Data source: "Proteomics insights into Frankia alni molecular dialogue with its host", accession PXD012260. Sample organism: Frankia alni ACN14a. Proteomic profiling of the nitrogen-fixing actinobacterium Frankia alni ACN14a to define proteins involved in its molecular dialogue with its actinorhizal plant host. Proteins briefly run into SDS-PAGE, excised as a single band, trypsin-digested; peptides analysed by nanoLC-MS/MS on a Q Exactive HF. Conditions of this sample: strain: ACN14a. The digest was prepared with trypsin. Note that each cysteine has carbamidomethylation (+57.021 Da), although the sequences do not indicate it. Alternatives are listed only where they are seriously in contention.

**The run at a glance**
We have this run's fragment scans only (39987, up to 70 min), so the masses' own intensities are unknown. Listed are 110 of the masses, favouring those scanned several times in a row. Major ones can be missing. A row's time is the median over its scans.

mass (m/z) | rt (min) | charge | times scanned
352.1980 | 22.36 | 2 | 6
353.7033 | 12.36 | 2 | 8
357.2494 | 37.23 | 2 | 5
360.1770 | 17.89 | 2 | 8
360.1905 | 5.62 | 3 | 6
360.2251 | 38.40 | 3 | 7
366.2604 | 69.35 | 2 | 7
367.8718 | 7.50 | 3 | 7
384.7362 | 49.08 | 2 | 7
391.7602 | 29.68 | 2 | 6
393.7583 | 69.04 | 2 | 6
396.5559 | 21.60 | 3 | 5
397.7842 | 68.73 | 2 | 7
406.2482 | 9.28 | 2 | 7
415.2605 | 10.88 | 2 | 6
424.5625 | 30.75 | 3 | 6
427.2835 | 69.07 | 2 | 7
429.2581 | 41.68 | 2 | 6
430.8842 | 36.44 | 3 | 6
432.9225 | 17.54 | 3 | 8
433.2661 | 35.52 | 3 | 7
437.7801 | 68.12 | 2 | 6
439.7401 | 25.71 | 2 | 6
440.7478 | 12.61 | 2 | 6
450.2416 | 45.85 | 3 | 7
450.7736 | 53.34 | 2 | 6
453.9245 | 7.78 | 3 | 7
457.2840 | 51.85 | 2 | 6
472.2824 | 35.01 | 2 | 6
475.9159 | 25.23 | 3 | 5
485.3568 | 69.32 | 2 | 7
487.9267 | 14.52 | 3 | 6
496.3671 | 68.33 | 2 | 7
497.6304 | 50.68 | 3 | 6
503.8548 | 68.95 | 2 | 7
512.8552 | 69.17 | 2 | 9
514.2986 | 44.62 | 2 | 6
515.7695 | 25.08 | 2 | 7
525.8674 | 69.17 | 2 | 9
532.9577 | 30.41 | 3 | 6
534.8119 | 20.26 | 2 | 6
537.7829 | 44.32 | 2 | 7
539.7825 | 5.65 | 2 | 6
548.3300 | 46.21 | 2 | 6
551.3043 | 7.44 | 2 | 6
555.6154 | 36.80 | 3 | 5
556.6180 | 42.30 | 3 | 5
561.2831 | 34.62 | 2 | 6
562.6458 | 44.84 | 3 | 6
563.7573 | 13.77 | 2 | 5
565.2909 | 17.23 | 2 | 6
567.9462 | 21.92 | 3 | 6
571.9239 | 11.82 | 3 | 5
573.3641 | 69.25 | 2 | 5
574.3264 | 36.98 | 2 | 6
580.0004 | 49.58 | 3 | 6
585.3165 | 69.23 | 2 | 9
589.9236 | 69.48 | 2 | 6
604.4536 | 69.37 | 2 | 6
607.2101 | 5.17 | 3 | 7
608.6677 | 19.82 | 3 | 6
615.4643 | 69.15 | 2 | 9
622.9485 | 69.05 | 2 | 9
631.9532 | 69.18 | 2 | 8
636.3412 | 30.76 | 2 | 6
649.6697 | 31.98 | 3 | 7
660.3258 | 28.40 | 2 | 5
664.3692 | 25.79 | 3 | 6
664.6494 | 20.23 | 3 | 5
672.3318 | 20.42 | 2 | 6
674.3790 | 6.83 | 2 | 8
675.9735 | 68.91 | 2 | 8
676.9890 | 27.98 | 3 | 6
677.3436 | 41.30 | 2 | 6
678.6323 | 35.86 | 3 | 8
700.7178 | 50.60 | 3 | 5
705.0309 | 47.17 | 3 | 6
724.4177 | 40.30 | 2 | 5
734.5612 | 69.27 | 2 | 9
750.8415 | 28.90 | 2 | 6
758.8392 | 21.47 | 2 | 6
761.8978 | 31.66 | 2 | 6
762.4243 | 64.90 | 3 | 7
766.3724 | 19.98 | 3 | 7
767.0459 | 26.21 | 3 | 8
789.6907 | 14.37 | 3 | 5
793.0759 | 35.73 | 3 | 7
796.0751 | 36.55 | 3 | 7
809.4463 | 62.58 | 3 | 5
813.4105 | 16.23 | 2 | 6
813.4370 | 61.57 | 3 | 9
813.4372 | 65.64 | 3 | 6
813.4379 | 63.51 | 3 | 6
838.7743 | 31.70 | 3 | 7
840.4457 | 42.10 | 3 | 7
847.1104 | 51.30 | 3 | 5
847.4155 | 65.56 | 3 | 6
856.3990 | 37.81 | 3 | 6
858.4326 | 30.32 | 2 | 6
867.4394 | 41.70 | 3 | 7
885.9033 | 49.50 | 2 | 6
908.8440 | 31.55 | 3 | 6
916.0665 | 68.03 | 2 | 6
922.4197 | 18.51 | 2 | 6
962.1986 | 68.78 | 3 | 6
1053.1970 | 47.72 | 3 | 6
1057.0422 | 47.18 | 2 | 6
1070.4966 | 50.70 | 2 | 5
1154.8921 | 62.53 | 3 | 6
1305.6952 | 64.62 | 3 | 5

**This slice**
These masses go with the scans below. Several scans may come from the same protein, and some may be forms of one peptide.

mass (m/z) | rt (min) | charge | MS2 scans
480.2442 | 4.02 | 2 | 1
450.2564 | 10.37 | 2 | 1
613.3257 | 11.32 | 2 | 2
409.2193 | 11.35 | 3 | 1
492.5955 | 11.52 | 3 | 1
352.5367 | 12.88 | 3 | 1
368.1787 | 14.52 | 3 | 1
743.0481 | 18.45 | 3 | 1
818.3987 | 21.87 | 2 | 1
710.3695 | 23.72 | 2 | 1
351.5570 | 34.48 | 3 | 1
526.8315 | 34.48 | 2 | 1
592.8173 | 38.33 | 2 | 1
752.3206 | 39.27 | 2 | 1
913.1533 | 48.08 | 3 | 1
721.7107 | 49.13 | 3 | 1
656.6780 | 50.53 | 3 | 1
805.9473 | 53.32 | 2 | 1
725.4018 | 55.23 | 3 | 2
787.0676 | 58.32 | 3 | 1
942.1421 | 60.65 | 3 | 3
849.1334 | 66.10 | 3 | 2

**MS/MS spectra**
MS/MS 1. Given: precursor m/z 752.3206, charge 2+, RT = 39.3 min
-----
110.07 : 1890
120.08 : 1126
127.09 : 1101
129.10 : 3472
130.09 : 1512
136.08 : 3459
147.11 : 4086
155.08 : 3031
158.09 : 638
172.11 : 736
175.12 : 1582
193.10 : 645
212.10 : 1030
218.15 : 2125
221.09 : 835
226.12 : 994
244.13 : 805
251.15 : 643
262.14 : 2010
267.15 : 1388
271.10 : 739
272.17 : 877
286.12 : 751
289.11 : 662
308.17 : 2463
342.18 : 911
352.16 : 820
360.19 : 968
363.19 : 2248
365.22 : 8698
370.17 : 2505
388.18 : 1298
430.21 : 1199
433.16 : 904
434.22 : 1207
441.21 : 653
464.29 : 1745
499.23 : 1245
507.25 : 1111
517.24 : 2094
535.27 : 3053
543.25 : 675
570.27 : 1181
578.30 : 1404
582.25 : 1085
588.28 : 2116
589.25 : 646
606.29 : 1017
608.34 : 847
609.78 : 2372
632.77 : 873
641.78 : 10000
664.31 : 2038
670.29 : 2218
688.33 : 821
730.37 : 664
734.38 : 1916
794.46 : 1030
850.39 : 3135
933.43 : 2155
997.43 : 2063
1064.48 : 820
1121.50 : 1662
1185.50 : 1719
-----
Explained peaks: none made
Putative peptide: no confident match

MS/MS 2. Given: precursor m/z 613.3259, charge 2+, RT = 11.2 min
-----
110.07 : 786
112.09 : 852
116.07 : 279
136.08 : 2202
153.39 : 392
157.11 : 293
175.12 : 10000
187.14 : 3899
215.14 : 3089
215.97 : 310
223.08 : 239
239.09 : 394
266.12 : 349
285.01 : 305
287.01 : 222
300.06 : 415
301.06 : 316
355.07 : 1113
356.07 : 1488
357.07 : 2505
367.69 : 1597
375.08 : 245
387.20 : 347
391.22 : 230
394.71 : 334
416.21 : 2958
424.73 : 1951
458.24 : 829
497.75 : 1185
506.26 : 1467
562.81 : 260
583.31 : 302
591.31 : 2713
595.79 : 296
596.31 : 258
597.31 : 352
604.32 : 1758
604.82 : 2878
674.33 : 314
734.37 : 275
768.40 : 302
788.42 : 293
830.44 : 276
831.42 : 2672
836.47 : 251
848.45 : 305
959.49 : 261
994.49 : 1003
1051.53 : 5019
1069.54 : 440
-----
Explained peaks:
175.12 y(1)+
387.20 y(3)+
458.24 y(4)+
848.45 y(7)+
424.73 y(7)++
506.26 y(8)++
562.81 y(9)++
215.14 b(2)+
1051.53 b(9)+
157.11 y(1)-H2O+
597.31 y(5)-NH3+
734.37 y(6)-NH3+
367.69 y(6)-NH3++
830.44 y(7)-H2O+
831.42 y(7)-NH3+
416.21 y(7)-NH3++
994.49 y(8)-NH3+
497.75 y(8)-NH3++
187.14 a(2)+
604.32 prec-H2O++
604.82 prec-NH3++
391.22 internal PHR
674.33 internal PHRAPD
110.07 imm. H
112.09 imm. R-NH3
136.08 imm. Y
Putative peptide: TIYPHRAPDR (firm, 99%)
Source protein: Hydrolase (FRAAL2243, Q0RNJ6)

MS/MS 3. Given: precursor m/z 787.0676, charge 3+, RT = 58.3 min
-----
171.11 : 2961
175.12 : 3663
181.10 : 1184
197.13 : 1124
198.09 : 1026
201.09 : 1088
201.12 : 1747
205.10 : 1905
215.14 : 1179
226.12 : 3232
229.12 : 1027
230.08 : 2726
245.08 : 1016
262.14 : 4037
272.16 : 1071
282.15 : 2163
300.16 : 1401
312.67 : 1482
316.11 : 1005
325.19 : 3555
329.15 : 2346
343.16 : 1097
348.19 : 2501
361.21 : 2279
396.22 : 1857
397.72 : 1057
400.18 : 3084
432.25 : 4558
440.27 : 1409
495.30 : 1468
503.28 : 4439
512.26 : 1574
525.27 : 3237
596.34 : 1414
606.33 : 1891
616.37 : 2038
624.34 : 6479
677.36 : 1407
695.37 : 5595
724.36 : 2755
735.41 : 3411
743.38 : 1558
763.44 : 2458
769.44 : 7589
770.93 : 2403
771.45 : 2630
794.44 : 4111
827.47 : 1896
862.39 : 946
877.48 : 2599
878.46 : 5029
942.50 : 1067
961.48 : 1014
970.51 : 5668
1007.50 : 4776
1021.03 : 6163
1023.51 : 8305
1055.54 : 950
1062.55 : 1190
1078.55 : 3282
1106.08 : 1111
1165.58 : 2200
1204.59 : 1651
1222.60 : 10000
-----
Explained peaks: none made
Putative peptide: unknown

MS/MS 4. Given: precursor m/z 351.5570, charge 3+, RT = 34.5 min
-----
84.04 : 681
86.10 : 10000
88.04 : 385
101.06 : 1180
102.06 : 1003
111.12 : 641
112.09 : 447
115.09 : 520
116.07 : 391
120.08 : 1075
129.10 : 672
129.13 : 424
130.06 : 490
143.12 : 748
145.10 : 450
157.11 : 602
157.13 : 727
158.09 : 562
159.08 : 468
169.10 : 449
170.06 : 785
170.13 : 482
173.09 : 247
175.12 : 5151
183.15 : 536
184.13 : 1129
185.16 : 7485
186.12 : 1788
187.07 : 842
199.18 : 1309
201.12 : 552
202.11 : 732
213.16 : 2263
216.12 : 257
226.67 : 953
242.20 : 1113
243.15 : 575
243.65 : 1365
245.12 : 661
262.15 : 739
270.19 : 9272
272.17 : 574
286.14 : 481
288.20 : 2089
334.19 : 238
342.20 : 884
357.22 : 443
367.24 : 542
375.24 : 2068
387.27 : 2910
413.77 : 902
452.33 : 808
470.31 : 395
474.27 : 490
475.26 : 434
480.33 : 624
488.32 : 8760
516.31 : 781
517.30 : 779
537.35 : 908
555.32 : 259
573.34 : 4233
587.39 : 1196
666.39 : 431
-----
Explained peaks:
175.12 y(1)+
288.20 y(2)+
387.27 y(3)+
516.31 y(4)+
573.34 y(5)+
270.19 b(2)+
367.24 b(3)+
184.13 b(3)++
480.33 b(4)+
537.35 b(5)+
666.39 b(6)+
157.11 y(1)-H2O+
158.09 y(1)-NH3+
555.32 y(5)-H2O+
242.20 a(2)+
452.33 a(4)+
159.08 internal GE-CO
185.16 internal VL-CO
187.07 internal GE
213.16 internal VL
286.14 internal GEV
342.20 internal EVL
84.04 imm. E-H2O
86.10 imm. L/I
102.06 imm. E
112.09 imm. R-NH3
Putative peptide: RIPIGEVLR (firm, 99%)
Source protein: Enoyl-CoA hydratase/isomerase (FRAAL4854, Q0RG94)

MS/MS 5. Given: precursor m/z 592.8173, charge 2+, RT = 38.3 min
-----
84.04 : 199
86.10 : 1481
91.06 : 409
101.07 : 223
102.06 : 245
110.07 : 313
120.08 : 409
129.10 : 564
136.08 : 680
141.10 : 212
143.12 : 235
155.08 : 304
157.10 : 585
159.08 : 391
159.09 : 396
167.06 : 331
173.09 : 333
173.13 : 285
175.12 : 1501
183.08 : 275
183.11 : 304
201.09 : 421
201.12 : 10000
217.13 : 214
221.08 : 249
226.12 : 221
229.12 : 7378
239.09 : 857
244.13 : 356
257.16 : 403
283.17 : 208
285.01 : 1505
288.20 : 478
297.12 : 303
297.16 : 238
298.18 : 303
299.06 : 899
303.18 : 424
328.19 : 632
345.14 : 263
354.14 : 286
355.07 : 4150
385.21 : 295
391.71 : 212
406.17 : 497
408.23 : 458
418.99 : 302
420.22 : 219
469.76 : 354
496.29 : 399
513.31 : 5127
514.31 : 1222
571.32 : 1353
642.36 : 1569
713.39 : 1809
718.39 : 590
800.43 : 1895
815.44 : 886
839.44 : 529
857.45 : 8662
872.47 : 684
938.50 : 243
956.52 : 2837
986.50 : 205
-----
Explained peaks:
175.12 y(1)+
303.18 y(3)+
513.31 y(5)+
642.36 y(6)+
713.39 y(7)+
800.43 y(8)+
857.45 y(9)+
956.52 y(10)+
229.12 b(2)+
328.19 b(3)+
385.21 b(4)+
496.29 y(5)-NH3+
391.71 y(8)-H2O++
839.44 y(9)-H2O+
420.22 y(9)-H2O++
938.50 y(10)-H2O+
469.76 y(10)-H2O++
201.12 a(2)+
129.10 internal VG-CO
157.10 internal VG
159.08 internal SA
226.12 internal VGS-H2O
244.13 internal VGS
345.14 internal GSAE
84.04 imm. E-H2O
86.10 imm. L/I
102.06 imm. E
Putative peptide: DIVGSAEPLGAR (firm, 99%)
Source protein: Membrane protease subunit, stomatin/prohibitin homolog (FRAAL4044, Q0RII2)
Another precursor seems to contribute: EANGPFGPELR [z=2] - b(2)+ 201.09, y(2)+ 288.20, y(5)+ 571.32, y(6)+ 718.39, y(7)+ 815.44, y(8)+ 872.47, y(9)+ 986.50

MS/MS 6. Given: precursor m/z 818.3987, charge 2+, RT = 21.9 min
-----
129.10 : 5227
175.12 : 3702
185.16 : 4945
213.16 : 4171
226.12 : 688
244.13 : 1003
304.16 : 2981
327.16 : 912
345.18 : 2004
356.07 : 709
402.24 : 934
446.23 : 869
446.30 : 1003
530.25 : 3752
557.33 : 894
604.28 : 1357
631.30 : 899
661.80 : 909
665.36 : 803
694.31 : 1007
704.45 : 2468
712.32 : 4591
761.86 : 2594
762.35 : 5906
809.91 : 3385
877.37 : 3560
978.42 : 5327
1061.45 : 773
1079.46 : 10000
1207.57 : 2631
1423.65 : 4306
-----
Explained peaks:
175.12 y(1)+
304.16 y(2)+
530.25 y(4)+
631.30 y(5)+
762.35 y(6)+
877.37 y(7)+
978.42 y(8)+
1079.46 y(9)+
1207.57 y(10)+
604.28 y(10)++
661.80 y(11)++
1423.65 y(12)+
712.32 y(12)++
761.86 y(13)++
213.16 b(2)+
557.33 b(5)+
1061.45 y(9)-H2O+
185.16 a(2)+
244.13 internal DK
327.16 internal TDK-H2O
345.18 internal TDK
446.23 internal TDKT
Putative peptide: IVTDKTTDMTPEER (firm, 99%)
Source protein: Ring hydroxylating dioxygenase alpha-subunit (FRAAL5337, Q0REY2)

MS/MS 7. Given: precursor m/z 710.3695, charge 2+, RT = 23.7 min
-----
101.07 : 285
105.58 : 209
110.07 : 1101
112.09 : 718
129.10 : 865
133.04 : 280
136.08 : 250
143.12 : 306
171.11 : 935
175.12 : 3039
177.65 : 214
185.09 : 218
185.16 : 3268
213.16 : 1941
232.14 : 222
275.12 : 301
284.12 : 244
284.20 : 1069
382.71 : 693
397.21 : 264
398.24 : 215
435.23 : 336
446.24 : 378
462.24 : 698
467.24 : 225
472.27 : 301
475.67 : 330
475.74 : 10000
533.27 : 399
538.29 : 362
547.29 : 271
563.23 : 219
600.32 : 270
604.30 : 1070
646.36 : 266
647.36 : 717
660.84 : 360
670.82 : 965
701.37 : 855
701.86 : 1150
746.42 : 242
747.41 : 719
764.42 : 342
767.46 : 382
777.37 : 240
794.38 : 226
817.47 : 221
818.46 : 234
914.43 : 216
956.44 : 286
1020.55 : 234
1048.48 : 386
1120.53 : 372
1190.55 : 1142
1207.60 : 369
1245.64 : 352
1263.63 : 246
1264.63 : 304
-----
Explained peaks:
175.12 y(1)+
764.42 y(6)+
382.71 y(6)++
475.74 y(8)++
1207.60 y(11)+
604.30 y(11)++
660.84 y(12)++
213.16 b(2)+
284.20 b(3)+
1245.64 b(12)+
472.27 y(4)-NH3+
600.32 y(5)-NH3+
467.24 y(8)-NH3++
1048.48 y(9)-NH3+
1190.55 y(11)-NH3+
914.43 b(9)-NH3+
185.16 a(2)+
701.37 prec-H2O++
701.86 prec-NH3++
101.07 imm. Q
112.09 imm. R-NH3
Putative peptide: VIAADGEFQASRR (firm, 98%)
Source protein: Membrane protease subunit, stomatin/prohibitin homolog (FRAAL4044, Q0RII2)

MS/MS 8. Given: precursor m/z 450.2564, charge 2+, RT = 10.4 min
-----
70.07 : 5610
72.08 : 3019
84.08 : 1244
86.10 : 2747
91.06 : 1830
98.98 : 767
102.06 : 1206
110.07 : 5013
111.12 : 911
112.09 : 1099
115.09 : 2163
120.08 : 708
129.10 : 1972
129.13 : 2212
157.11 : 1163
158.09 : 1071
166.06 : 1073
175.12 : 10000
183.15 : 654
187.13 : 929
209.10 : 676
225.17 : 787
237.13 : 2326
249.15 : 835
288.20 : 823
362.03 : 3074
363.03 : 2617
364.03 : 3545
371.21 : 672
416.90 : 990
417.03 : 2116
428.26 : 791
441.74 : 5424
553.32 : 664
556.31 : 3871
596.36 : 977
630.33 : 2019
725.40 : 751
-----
Explained peaks:
175.12 y(1)+
630.33 y(6)+
428.26 b(4)+
596.36 b(6)+
725.40 b(7)+
157.11 y(1)-H2O+
158.09 y(1)-NH3+
441.74 prec-NH3++
70.07 imm. P
86.10 imm. L/I
102.06 imm. E
112.09 imm. R-NH3
Putative peptide: RISAPAER (fair, 70%); alternatively another sequence or form (speculative, 30%)
Source protein: Polyketide cyclase (FRAAL3916, Q0RIV6), if the peptide is right

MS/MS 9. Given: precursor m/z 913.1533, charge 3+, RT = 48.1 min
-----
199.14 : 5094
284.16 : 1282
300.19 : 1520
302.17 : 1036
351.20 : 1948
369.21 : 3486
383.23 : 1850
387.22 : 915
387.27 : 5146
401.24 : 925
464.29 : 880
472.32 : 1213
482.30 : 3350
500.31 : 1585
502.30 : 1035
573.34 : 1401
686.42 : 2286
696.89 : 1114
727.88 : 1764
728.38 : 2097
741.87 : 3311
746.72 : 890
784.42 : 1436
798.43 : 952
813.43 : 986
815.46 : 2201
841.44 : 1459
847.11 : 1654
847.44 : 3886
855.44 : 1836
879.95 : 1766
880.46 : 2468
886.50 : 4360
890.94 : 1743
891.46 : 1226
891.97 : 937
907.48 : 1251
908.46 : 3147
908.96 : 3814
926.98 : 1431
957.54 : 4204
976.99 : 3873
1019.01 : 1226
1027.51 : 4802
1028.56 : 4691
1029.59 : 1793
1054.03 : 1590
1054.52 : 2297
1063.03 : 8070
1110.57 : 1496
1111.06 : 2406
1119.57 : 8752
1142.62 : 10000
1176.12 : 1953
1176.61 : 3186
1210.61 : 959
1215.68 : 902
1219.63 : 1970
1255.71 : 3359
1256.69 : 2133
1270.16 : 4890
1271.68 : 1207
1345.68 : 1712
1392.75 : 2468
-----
Explained peaks:
387.27 y(3)+
502.30 y(4)+
573.34 y(5)+
686.42 y(6)+
815.46 y(7)+
886.50 y(8)+
957.54 y(9)+
1028.56 y(10)+
1142.62 y(11)+
1255.71 y(12)+
1392.75 y(13)+
696.89 y(13)++
879.95 y(16)++
908.46 y(17)++
976.99 y(18)++
1027.51 y(19)++
1063.03 y(20)++
1119.57 y(21)++
1176.12 y(22)++
1219.63 y(23)++
813.43 y(23)+++
1270.16 y(24)++
847.11 y(24)+++
199.14 b(2)+
300.19 b(3)+
387.22 b(4)+
500.31 b(5)+
1345.68 b(13)+
741.87 b(14)++
798.43 b(15)++
855.44 b(16)++
890.94 b(17)++
1019.01 y(19)-NH3++
1054.03 y(20)-H2O++
1054.52 y(20)-NH3++
1110.57 y(21)-H2O++
1111.06 y(21)-NH3++
1210.61 y(23)-H2O++
369.21 b(4)-H2O+
482.30 b(5)-H2O+
472.32 a(5)+
907.48 prec-NH3+++
284.16 internal TSI-H2O
302.17 internal TSI
847.44 y(24)+++ isotope
880.46 y(16)++ isotope
908.96 y(17)++ isotope
Putative peptide: VVTSIIATHGHNDHINAAAELADLVR (firm, 99%)
Source protein: Hydrolase (FRAAL2243, Q0RNJ6)

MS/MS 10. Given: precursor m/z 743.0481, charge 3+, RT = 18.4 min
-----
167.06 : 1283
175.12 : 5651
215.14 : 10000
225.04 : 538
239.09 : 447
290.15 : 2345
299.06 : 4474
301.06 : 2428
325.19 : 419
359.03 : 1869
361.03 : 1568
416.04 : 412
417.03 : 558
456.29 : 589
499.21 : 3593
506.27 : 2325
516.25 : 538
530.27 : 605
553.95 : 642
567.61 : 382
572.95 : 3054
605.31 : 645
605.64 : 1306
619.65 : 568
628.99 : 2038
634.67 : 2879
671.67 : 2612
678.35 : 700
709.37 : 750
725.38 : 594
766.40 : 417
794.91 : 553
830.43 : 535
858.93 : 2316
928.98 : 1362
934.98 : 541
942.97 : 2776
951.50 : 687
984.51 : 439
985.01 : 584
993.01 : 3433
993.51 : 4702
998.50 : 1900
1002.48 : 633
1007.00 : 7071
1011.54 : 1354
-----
Explained peaks:
215.14 y(2)+
1011.54 b(9)+
506.27 b(9)++
709.37 b(13)++
766.40 b(14)++
794.91 b(15)++
830.43 b(16)++
858.93 b(17)++
942.97 b(19)++
1007.00 b(20)++
325.19 y(3)-H2O+
516.25 y(11)-NH3++
993.51 b(9)-H2O+
998.50 b(20)-NH3++
Putative peptide: LRRPSTANDAPTHNGAGPAQPV (good, 90%)
Source protein: Membrane protease subunit, stomatin/prohibitin homolog (FRAAL4044, Q0RII2)

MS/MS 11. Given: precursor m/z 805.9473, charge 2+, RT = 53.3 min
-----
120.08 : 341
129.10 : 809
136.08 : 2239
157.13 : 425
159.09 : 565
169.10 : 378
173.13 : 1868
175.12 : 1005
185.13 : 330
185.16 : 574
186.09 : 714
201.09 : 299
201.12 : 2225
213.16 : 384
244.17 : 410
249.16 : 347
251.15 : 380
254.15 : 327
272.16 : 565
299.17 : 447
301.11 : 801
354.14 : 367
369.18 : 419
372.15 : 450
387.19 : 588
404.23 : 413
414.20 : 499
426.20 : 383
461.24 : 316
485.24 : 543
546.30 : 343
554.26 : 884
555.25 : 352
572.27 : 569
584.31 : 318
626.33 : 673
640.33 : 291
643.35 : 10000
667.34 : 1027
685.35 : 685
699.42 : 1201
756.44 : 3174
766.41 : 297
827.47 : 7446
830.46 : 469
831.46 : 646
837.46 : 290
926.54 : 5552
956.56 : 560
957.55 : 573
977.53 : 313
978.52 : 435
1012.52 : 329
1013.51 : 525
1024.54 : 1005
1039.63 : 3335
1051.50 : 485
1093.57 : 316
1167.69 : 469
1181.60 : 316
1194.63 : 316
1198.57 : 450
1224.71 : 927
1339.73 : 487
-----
Explained peaks:
175.12 y(1)+
546.30 y(6)+
643.35 y(7)+
756.44 y(8)+
827.47 y(9)+
926.54 y(10)+
1039.63 y(11)+
1167.69 y(12)+
1224.71 y(13)+
1339.73 y(14)+
201.12 b(2)+
272.16 b(3)+
387.19 b(4)+
572.27 b(6)+
685.35 b(7)+
626.33 y(7)-NH3+
254.15 b(3)-H2O+
369.18 b(4)-H2O+
426.20 b(5)-H2O+
554.26 b(6)-H2O+
667.34 b(7)-H2O+
766.41 b(8)-H2O+
173.13 a(2)+
244.17 a(3)+
157.13 internal LA-CO
185.13 internal LA
185.16 internal LV-CO
186.09 internal GQ
213.16 internal LV
299.17 internal GQL
301.11 internal DGQ
372.15 internal ADGQ
414.20 internal DGQL
Putative peptide: SLADGQLVALPGGGSLR (firm, 99%)
Source protein: Hydrolase (FRAAL2243, Q0RNJ6)
Another precursor seems to contribute: WGGDTNFMPVVGATR [z=2] - y(4)+ 404.23, y(7)+ 699.42, y(8)+ 830.46, y(9)+ 977.53

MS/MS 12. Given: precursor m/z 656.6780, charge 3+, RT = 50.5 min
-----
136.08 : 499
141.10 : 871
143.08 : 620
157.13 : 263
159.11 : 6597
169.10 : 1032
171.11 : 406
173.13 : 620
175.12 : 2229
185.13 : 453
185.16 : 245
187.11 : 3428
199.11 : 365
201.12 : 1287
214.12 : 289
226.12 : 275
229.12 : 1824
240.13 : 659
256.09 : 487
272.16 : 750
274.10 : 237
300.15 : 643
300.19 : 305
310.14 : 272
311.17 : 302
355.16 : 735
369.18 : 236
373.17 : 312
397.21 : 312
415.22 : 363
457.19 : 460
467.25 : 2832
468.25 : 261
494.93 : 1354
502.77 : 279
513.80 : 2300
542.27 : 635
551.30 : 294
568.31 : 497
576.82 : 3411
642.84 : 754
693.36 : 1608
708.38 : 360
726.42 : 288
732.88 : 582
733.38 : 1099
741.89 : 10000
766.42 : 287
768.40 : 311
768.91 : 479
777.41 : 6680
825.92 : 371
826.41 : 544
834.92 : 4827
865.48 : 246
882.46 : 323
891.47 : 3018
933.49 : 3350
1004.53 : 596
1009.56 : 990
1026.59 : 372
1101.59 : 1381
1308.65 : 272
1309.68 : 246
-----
Explained peaks:
175.12 y(1)+
1026.59 y(8)+
513.80 y(8)++
642.84 y(10)++
693.36 y(11)++
741.89 y(12)++
777.41 y(13)++
834.92 y(14)++
891.47 y(15)++
187.11 b(2)+
300.19 b(3)+
415.22 b(4)+
726.42 y(6)-NH3+
1009.56 y(8)-NH3+
732.88 y(12)-H2O++
768.40 y(13)-H2O++
825.92 y(14)-H2O++
826.41 y(14)-NH3++
882.46 y(15)-H2O++
169.10 b(2)-H2O+
397.21 b(4)-H2O+
468.25 b(5)-H2O+
159.11 a(2)+
171.11 internal GL
199.11 internal PT
201.12 internal ID-CO
229.12 internal ID
300.15 internal IDA
457.19 internal PTEE
768.91 y(13)-H2O++ isotope
Putative peptide: SVIDAPTEEPWGLRIER (firm, 99%)
Source protein: Membrane protease subunit, stomatin/prohibitin homolog (FRAAL4044, Q0RII2)

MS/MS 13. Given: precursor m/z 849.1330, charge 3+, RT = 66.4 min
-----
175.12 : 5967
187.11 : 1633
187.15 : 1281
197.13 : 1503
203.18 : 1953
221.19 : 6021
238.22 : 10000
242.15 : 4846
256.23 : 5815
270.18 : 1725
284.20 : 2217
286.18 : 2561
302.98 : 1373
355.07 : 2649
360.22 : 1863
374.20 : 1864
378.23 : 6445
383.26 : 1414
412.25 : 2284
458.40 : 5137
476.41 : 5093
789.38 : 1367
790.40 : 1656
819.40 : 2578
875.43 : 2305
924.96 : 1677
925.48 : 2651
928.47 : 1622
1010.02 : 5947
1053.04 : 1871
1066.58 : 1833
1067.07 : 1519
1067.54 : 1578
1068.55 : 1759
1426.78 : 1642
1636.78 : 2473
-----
Explained peaks: none made
Putative peptide: unidentified

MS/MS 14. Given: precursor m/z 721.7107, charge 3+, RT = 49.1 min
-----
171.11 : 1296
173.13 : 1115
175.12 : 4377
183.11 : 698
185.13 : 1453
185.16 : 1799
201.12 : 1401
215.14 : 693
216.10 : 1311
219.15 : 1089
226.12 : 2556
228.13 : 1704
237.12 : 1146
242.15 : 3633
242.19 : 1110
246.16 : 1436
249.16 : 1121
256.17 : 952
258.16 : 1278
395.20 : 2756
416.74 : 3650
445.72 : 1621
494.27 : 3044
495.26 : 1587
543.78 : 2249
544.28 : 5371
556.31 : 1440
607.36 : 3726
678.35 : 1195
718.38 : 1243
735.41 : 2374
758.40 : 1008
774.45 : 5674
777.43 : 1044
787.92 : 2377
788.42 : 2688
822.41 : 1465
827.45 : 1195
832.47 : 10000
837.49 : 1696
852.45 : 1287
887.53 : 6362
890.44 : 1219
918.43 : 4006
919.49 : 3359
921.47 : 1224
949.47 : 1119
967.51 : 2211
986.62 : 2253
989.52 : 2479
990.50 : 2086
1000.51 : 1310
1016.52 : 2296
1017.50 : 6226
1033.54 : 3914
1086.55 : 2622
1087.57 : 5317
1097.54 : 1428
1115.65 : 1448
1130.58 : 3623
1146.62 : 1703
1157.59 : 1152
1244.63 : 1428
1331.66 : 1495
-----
Explained peaks:
175.12 y(1)+
395.20 y(3)+
494.27 y(4)+
607.36 y(5)+
735.41 y(6)+
832.47 y(7)+
416.74 y(7)++
919.49 y(8)+
1033.54 y(9)+
1146.62 y(10)+
918.43 b(7)+
1017.50 b(8)+
1130.58 b(9)+
1244.63 b(10)+
1331.66 b(11)+
718.38 y(6)-NH3+
1016.52 y(9)-NH3+
890.44 a(7)+
Putative peptide: FDQERELVLNSPQLVGYR (firm, 99%)
Source protein: Ring hydroxylating dioxygenase alpha-subunit (FRAAL5337, Q0REY2)

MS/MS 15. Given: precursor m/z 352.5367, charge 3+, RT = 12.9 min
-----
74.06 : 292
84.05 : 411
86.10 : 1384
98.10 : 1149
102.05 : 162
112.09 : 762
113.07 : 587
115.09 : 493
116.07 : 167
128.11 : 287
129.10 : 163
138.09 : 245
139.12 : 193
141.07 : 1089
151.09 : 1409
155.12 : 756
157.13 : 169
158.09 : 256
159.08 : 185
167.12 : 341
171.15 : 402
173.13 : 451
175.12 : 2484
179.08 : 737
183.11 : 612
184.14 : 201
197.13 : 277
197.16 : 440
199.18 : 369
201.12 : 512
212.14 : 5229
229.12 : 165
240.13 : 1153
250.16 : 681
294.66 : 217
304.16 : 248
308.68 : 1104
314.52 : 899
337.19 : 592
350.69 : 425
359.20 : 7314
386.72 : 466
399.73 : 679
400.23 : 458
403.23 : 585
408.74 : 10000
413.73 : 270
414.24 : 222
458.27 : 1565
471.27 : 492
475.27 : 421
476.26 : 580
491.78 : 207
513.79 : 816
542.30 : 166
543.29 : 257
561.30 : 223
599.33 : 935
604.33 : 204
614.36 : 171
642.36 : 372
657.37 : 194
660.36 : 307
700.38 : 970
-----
Explained peaks: none made
Putative peptide: no reliable match

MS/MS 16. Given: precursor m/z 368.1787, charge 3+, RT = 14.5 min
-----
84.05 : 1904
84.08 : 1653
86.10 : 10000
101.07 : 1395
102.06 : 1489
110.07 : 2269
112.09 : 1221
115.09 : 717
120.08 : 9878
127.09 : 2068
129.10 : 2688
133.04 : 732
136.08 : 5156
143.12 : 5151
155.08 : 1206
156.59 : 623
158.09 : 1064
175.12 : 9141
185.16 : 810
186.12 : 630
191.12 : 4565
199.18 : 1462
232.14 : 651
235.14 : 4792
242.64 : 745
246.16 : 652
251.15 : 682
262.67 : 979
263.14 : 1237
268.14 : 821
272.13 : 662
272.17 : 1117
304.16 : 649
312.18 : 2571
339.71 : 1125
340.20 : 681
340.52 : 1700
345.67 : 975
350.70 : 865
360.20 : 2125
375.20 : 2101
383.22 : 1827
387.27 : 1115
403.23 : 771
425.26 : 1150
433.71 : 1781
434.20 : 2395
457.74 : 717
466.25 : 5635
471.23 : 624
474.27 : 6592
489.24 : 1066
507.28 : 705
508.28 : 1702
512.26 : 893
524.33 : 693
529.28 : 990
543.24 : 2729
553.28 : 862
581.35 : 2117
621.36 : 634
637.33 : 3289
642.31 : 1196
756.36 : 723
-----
Explained peaks:
175.12 y(1)+
312.18 y(2)+
156.59 y(2)++
383.22 y(3)+
543.24 y(4)+
272.13 y(4)++
642.31 y(5)+
756.36 y(6)+
158.09 y(1)-NH3+
434.20 y(7)-NH3++
191.12 a(2)+
84.05 imm. Q-NH3
101.07 imm. Q
110.07 imm. H
112.09 imm. R-NH3
120.08 imm. F
133.04 imm. C(cam)
Putative peptide: AFQNVCAHR (firm, 99%)
Source protein: Ring hydroxylating dioxygenase alpha-subunit (FRAAL5337, Q0REY2)

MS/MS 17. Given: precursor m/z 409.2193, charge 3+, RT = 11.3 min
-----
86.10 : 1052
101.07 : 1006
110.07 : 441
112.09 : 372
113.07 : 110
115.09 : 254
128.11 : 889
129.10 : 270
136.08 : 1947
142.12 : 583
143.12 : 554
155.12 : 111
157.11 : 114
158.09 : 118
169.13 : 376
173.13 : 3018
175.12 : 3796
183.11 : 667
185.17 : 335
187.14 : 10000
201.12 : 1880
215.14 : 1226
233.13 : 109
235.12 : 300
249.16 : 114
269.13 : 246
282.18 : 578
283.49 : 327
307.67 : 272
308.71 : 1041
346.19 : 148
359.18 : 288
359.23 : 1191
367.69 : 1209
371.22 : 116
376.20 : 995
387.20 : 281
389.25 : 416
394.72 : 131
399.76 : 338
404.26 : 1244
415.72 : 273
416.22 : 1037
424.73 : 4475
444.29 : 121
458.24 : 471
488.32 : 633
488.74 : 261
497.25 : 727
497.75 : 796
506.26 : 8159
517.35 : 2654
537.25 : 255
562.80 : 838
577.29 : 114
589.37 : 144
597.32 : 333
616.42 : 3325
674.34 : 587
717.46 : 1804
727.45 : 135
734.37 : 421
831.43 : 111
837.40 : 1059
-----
The same neutral mass as scan 2, at another charge and at about the same time. Recurring here: that scan's b(2)+, y(1)+, y(3)+, y(4)+, y(7)++, y(8)++ and y(9)++.
Explained peaks:
175.12 y(1)+
387.20 y(3)+
458.24 y(4)+
307.67 y(5)++
376.20 y(6)++
424.73 y(7)++
283.49 y(7)+++
506.26 y(8)++
562.80 y(9)++
215.14 b(2)+
157.11 y(1)-H2O+
158.09 y(1)-NH3+
597.32 y(5)-NH3+
734.37 y(6)-NH3+
367.69 y(6)-NH3++
831.43 y(7)-NH3+
415.72 y(7)-H2O++
416.22 y(7)-NH3++
497.25 y(8)-H2O++
497.75 y(8)-NH3++
187.14 a(2)+
235.12 internal PH
674.34 internal PHRAPD
86.10 imm. L/I
110.07 imm. H
112.09 imm. R-NH3
136.08 imm. Y
Putative peptide: TIYPHRAPDR (firm, 99%)
Source protein: Hydrolase (FRAAL2243, Q0RNJ6)
Another precursor seems to contribute: VTVITRK [z=2] - b(2)+ 201.12, y(3)+ 404.26, y(4)+ 517.35, y(5)+ 616.42, y(6)+ 717.46

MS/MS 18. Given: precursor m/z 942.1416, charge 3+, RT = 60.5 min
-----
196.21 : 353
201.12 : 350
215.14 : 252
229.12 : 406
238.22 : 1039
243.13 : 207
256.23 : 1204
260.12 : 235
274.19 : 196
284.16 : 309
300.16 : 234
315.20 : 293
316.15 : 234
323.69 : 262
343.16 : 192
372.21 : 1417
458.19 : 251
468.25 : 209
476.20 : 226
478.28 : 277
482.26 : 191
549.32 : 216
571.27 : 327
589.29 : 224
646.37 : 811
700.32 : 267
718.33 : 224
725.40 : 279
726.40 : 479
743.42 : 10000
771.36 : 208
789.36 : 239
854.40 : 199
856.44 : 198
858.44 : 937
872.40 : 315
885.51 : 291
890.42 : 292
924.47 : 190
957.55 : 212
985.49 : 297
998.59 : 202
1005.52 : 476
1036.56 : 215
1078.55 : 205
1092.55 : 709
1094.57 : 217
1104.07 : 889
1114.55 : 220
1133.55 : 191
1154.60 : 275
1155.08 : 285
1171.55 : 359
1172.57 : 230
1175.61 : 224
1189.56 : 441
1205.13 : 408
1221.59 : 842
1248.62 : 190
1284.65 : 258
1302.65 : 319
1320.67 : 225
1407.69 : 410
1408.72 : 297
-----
Explained peaks: none made
Putative peptide: unknown

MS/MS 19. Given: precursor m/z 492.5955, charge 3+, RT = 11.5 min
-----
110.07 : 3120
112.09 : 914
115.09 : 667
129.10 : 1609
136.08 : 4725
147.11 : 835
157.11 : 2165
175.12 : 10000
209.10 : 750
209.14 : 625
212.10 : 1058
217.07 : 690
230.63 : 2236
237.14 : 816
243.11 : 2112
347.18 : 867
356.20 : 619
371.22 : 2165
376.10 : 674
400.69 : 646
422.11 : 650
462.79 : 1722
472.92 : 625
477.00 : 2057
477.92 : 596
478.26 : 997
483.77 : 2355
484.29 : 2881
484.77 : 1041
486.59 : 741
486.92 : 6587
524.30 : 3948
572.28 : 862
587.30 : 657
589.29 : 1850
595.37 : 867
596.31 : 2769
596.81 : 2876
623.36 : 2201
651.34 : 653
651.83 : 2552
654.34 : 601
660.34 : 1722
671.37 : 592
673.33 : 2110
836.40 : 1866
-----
Explained peaks:
175.12 y(1)+
230.63 y(3)++
596.31 y(10)++
660.34 y(11)++
524.30 b(5)+
623.36 b(6)+
651.34 b(11)++
157.11 y(1)-H2O+
572.28 y(4)-NH3+
673.33 y(5)-NH3+
836.40 y(6)-NH3+
587.30 y(10)-H2O++
651.83 y(11)-NH3++
595.37 a(6)+
486.59 prec-H2O+++
486.92 prec-NH3+++
112.09 imm. R-NH3
136.08 imm. Y
596.81 y(10)++ isotope
Putative peptide: RQPAAVYTERER (firm, 99%)
Source protein: Ring hydroxylating dioxygenase alpha-subunit (FRAAL5337, Q0REY2)

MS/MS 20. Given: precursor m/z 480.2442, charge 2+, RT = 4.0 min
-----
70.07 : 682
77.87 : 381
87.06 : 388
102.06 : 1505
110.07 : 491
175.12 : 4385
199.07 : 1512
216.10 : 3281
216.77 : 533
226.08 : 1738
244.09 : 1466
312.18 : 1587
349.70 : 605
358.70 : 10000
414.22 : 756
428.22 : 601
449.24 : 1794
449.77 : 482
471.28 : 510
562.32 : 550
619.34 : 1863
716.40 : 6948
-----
Explained peaks:
175.12 y(1)+
312.18 y(2)+
449.24 y(3)+
562.32 y(4)+
619.34 y(5)+
716.40 y(6)+
358.70 y(6)++
244.09 b(2)+
414.22 y(7)-H2O++
226.08 b(2)-H2O+
87.06 a(1)+
216.10 a(2)+
70.07 imm. P
102.06 imm. E
110.07 imm. H
Putative peptide: NEPGLHHR (firm, 99%)
Source protein: Ring hydroxylating dioxygenase alpha-subunit (FRAAL5337, Q0REY2)

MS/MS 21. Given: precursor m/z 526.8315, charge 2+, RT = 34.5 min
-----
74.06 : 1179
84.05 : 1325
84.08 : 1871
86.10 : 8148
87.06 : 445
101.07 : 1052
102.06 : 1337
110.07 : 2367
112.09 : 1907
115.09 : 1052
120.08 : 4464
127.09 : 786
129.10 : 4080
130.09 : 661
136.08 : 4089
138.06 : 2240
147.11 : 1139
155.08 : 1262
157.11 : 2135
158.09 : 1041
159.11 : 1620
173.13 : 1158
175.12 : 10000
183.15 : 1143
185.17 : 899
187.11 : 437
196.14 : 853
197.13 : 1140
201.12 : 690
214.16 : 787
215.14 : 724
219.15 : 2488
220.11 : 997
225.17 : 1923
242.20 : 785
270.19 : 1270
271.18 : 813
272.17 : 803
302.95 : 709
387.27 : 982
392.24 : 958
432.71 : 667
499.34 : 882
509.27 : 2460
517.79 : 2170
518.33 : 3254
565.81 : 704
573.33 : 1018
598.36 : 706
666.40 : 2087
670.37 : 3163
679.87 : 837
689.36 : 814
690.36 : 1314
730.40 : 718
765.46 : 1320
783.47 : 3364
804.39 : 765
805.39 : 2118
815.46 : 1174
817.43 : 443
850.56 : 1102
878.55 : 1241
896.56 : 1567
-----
Same neutral mass as scan 4, in a different charge state and at about the same time. The peaks in common include scan 4's b(2)+, b(6)+, y(1)+, y(3)+ and y(5)+.
Explained peaks:
175.12 y(1)+
387.27 y(3)+
573.33 y(5)+
783.47 y(7)+
392.24 y(7)++
896.56 y(8)+
270.19 b(2)+
666.40 b(6)+
765.46 b(7)+
878.55 b(8)+
157.11 y(1)-H2O+
158.09 y(1)-NH3+
271.18 y(2)-NH3+
242.20 a(2)+
850.56 a(8)+
518.33 prec-NH3++
84.05 imm. E-H2O
86.10 imm. L/I
102.06 imm. E
112.09 imm. R-NH3
Putative peptide: RIPIGEVLR (firm, 99%)
Source protein: Enoyl-CoA hydratase/isomerase (FRAAL4854, Q0RG94)

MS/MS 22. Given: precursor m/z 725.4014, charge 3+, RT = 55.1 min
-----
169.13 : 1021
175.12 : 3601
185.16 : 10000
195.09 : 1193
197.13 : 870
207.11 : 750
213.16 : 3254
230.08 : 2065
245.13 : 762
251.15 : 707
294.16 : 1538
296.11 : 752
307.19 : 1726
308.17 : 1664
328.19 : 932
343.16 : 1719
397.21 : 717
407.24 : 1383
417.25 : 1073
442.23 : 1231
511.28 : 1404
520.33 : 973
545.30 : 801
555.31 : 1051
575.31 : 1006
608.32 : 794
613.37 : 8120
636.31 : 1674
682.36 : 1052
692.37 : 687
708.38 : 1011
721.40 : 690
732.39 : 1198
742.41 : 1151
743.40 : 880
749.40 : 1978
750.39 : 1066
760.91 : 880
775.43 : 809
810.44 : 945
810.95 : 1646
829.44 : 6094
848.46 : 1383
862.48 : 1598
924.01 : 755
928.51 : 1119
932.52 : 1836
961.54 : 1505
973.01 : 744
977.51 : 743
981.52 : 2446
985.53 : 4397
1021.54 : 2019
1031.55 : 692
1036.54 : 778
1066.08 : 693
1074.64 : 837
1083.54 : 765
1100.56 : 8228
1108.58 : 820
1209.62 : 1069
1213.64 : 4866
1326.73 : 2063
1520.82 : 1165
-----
Explained peaks: none made
Putative peptide: no reliable match

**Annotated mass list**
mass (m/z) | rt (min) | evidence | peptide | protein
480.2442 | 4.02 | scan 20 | NEPGLHHR | Ring hydroxylating dioxygenase alpha-subunit (Q0REY2)
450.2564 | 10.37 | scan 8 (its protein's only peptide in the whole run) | RISAPAER (uncertain) | Polyketide cyclase (Q0RIV6), if the peptide is right (rests on one peptide)
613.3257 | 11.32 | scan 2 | TIYPHRAPDR | Hydrolase (Q0RNJ6)
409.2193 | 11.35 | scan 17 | TIYPHRAPDR | Hydrolase (Q0RNJ6)
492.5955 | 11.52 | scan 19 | RQPAAVYTERER | Ring hydroxylating dioxygenase alpha-subunit (Q0REY2)
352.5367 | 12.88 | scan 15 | unassigned | -
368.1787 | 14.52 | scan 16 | AFQNVCAHR | Ring hydroxylating dioxygenase alpha-subunit (Q0REY2)
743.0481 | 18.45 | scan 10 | LRRPSTANDAPTHNGAGPAQPV | Membrane protease subunit, stomatin/prohibitin homolog (Q0RII2)
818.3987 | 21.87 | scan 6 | IVTDKTTDMTPEER | Ring hydroxylating dioxygenase alpha-subunit (Q0REY2)
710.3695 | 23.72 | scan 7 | VIAADGEFQASRR | Membrane protease subunit, stomatin/prohibitin homolog (Q0RII2)
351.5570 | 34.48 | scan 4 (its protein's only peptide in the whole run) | RIPIGEVLR | Enoyl-CoA hydratase/isomerase (Q0RG94) (rests on one peptide)
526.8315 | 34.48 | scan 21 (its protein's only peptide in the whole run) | RIPIGEVLR | Enoyl-CoA hydratase/isomerase (Q0RG94) (rests on one peptide)
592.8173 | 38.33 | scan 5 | DIVGSAEPLGAR | Membrane protease subunit, stomatin/prohibitin homolog (Q0RII2)
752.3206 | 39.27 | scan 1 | unassigned | -
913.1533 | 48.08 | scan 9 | VVTSIIATHGHNDHINAAAELADLVR | Hydrolase (Q0RNJ6)
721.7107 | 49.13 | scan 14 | FDQERELVLNSPQLVGYR | Ring hydroxylating dioxygenase alpha-subunit (Q0REY2)
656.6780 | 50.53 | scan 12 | SVIDAPTEEPWGLRIER | Membrane protease subunit, stomatin/prohibitin homolog (Q0RII2)
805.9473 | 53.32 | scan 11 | SLADGQLVALPGGGSLR | Hydrolase (Q0RNJ6)
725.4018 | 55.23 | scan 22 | unassigned | -
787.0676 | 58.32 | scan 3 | unassigned | -
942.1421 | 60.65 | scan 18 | unassigned | -
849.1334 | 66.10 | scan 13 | unassigned | -

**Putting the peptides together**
- Scans 2, 9, 11 and 17: 3 peptides of Hydrolase (FRAAL2243, Q0RNJ6). These scans cover residues 49-74 and 89-115 of its 205 residues.
- Scans 5, 7, 10 and 12: 4 peptides of Membrane protease subunit, stomatin/prohibitin homolog (FRAAL4044, Q0RII2). These scans cover residues 144-160, 190-202, 291-302 and 305-326 of its 326 residues.
- Scans 6, 14, 16, 19 and 20: 5 peptides of Ring hydroxylating dioxygenase alpha-subunit (FRAAL5337, Q0REY2). These scans cover residues 25-68, 99-107 and 371-378 of its 399 residues.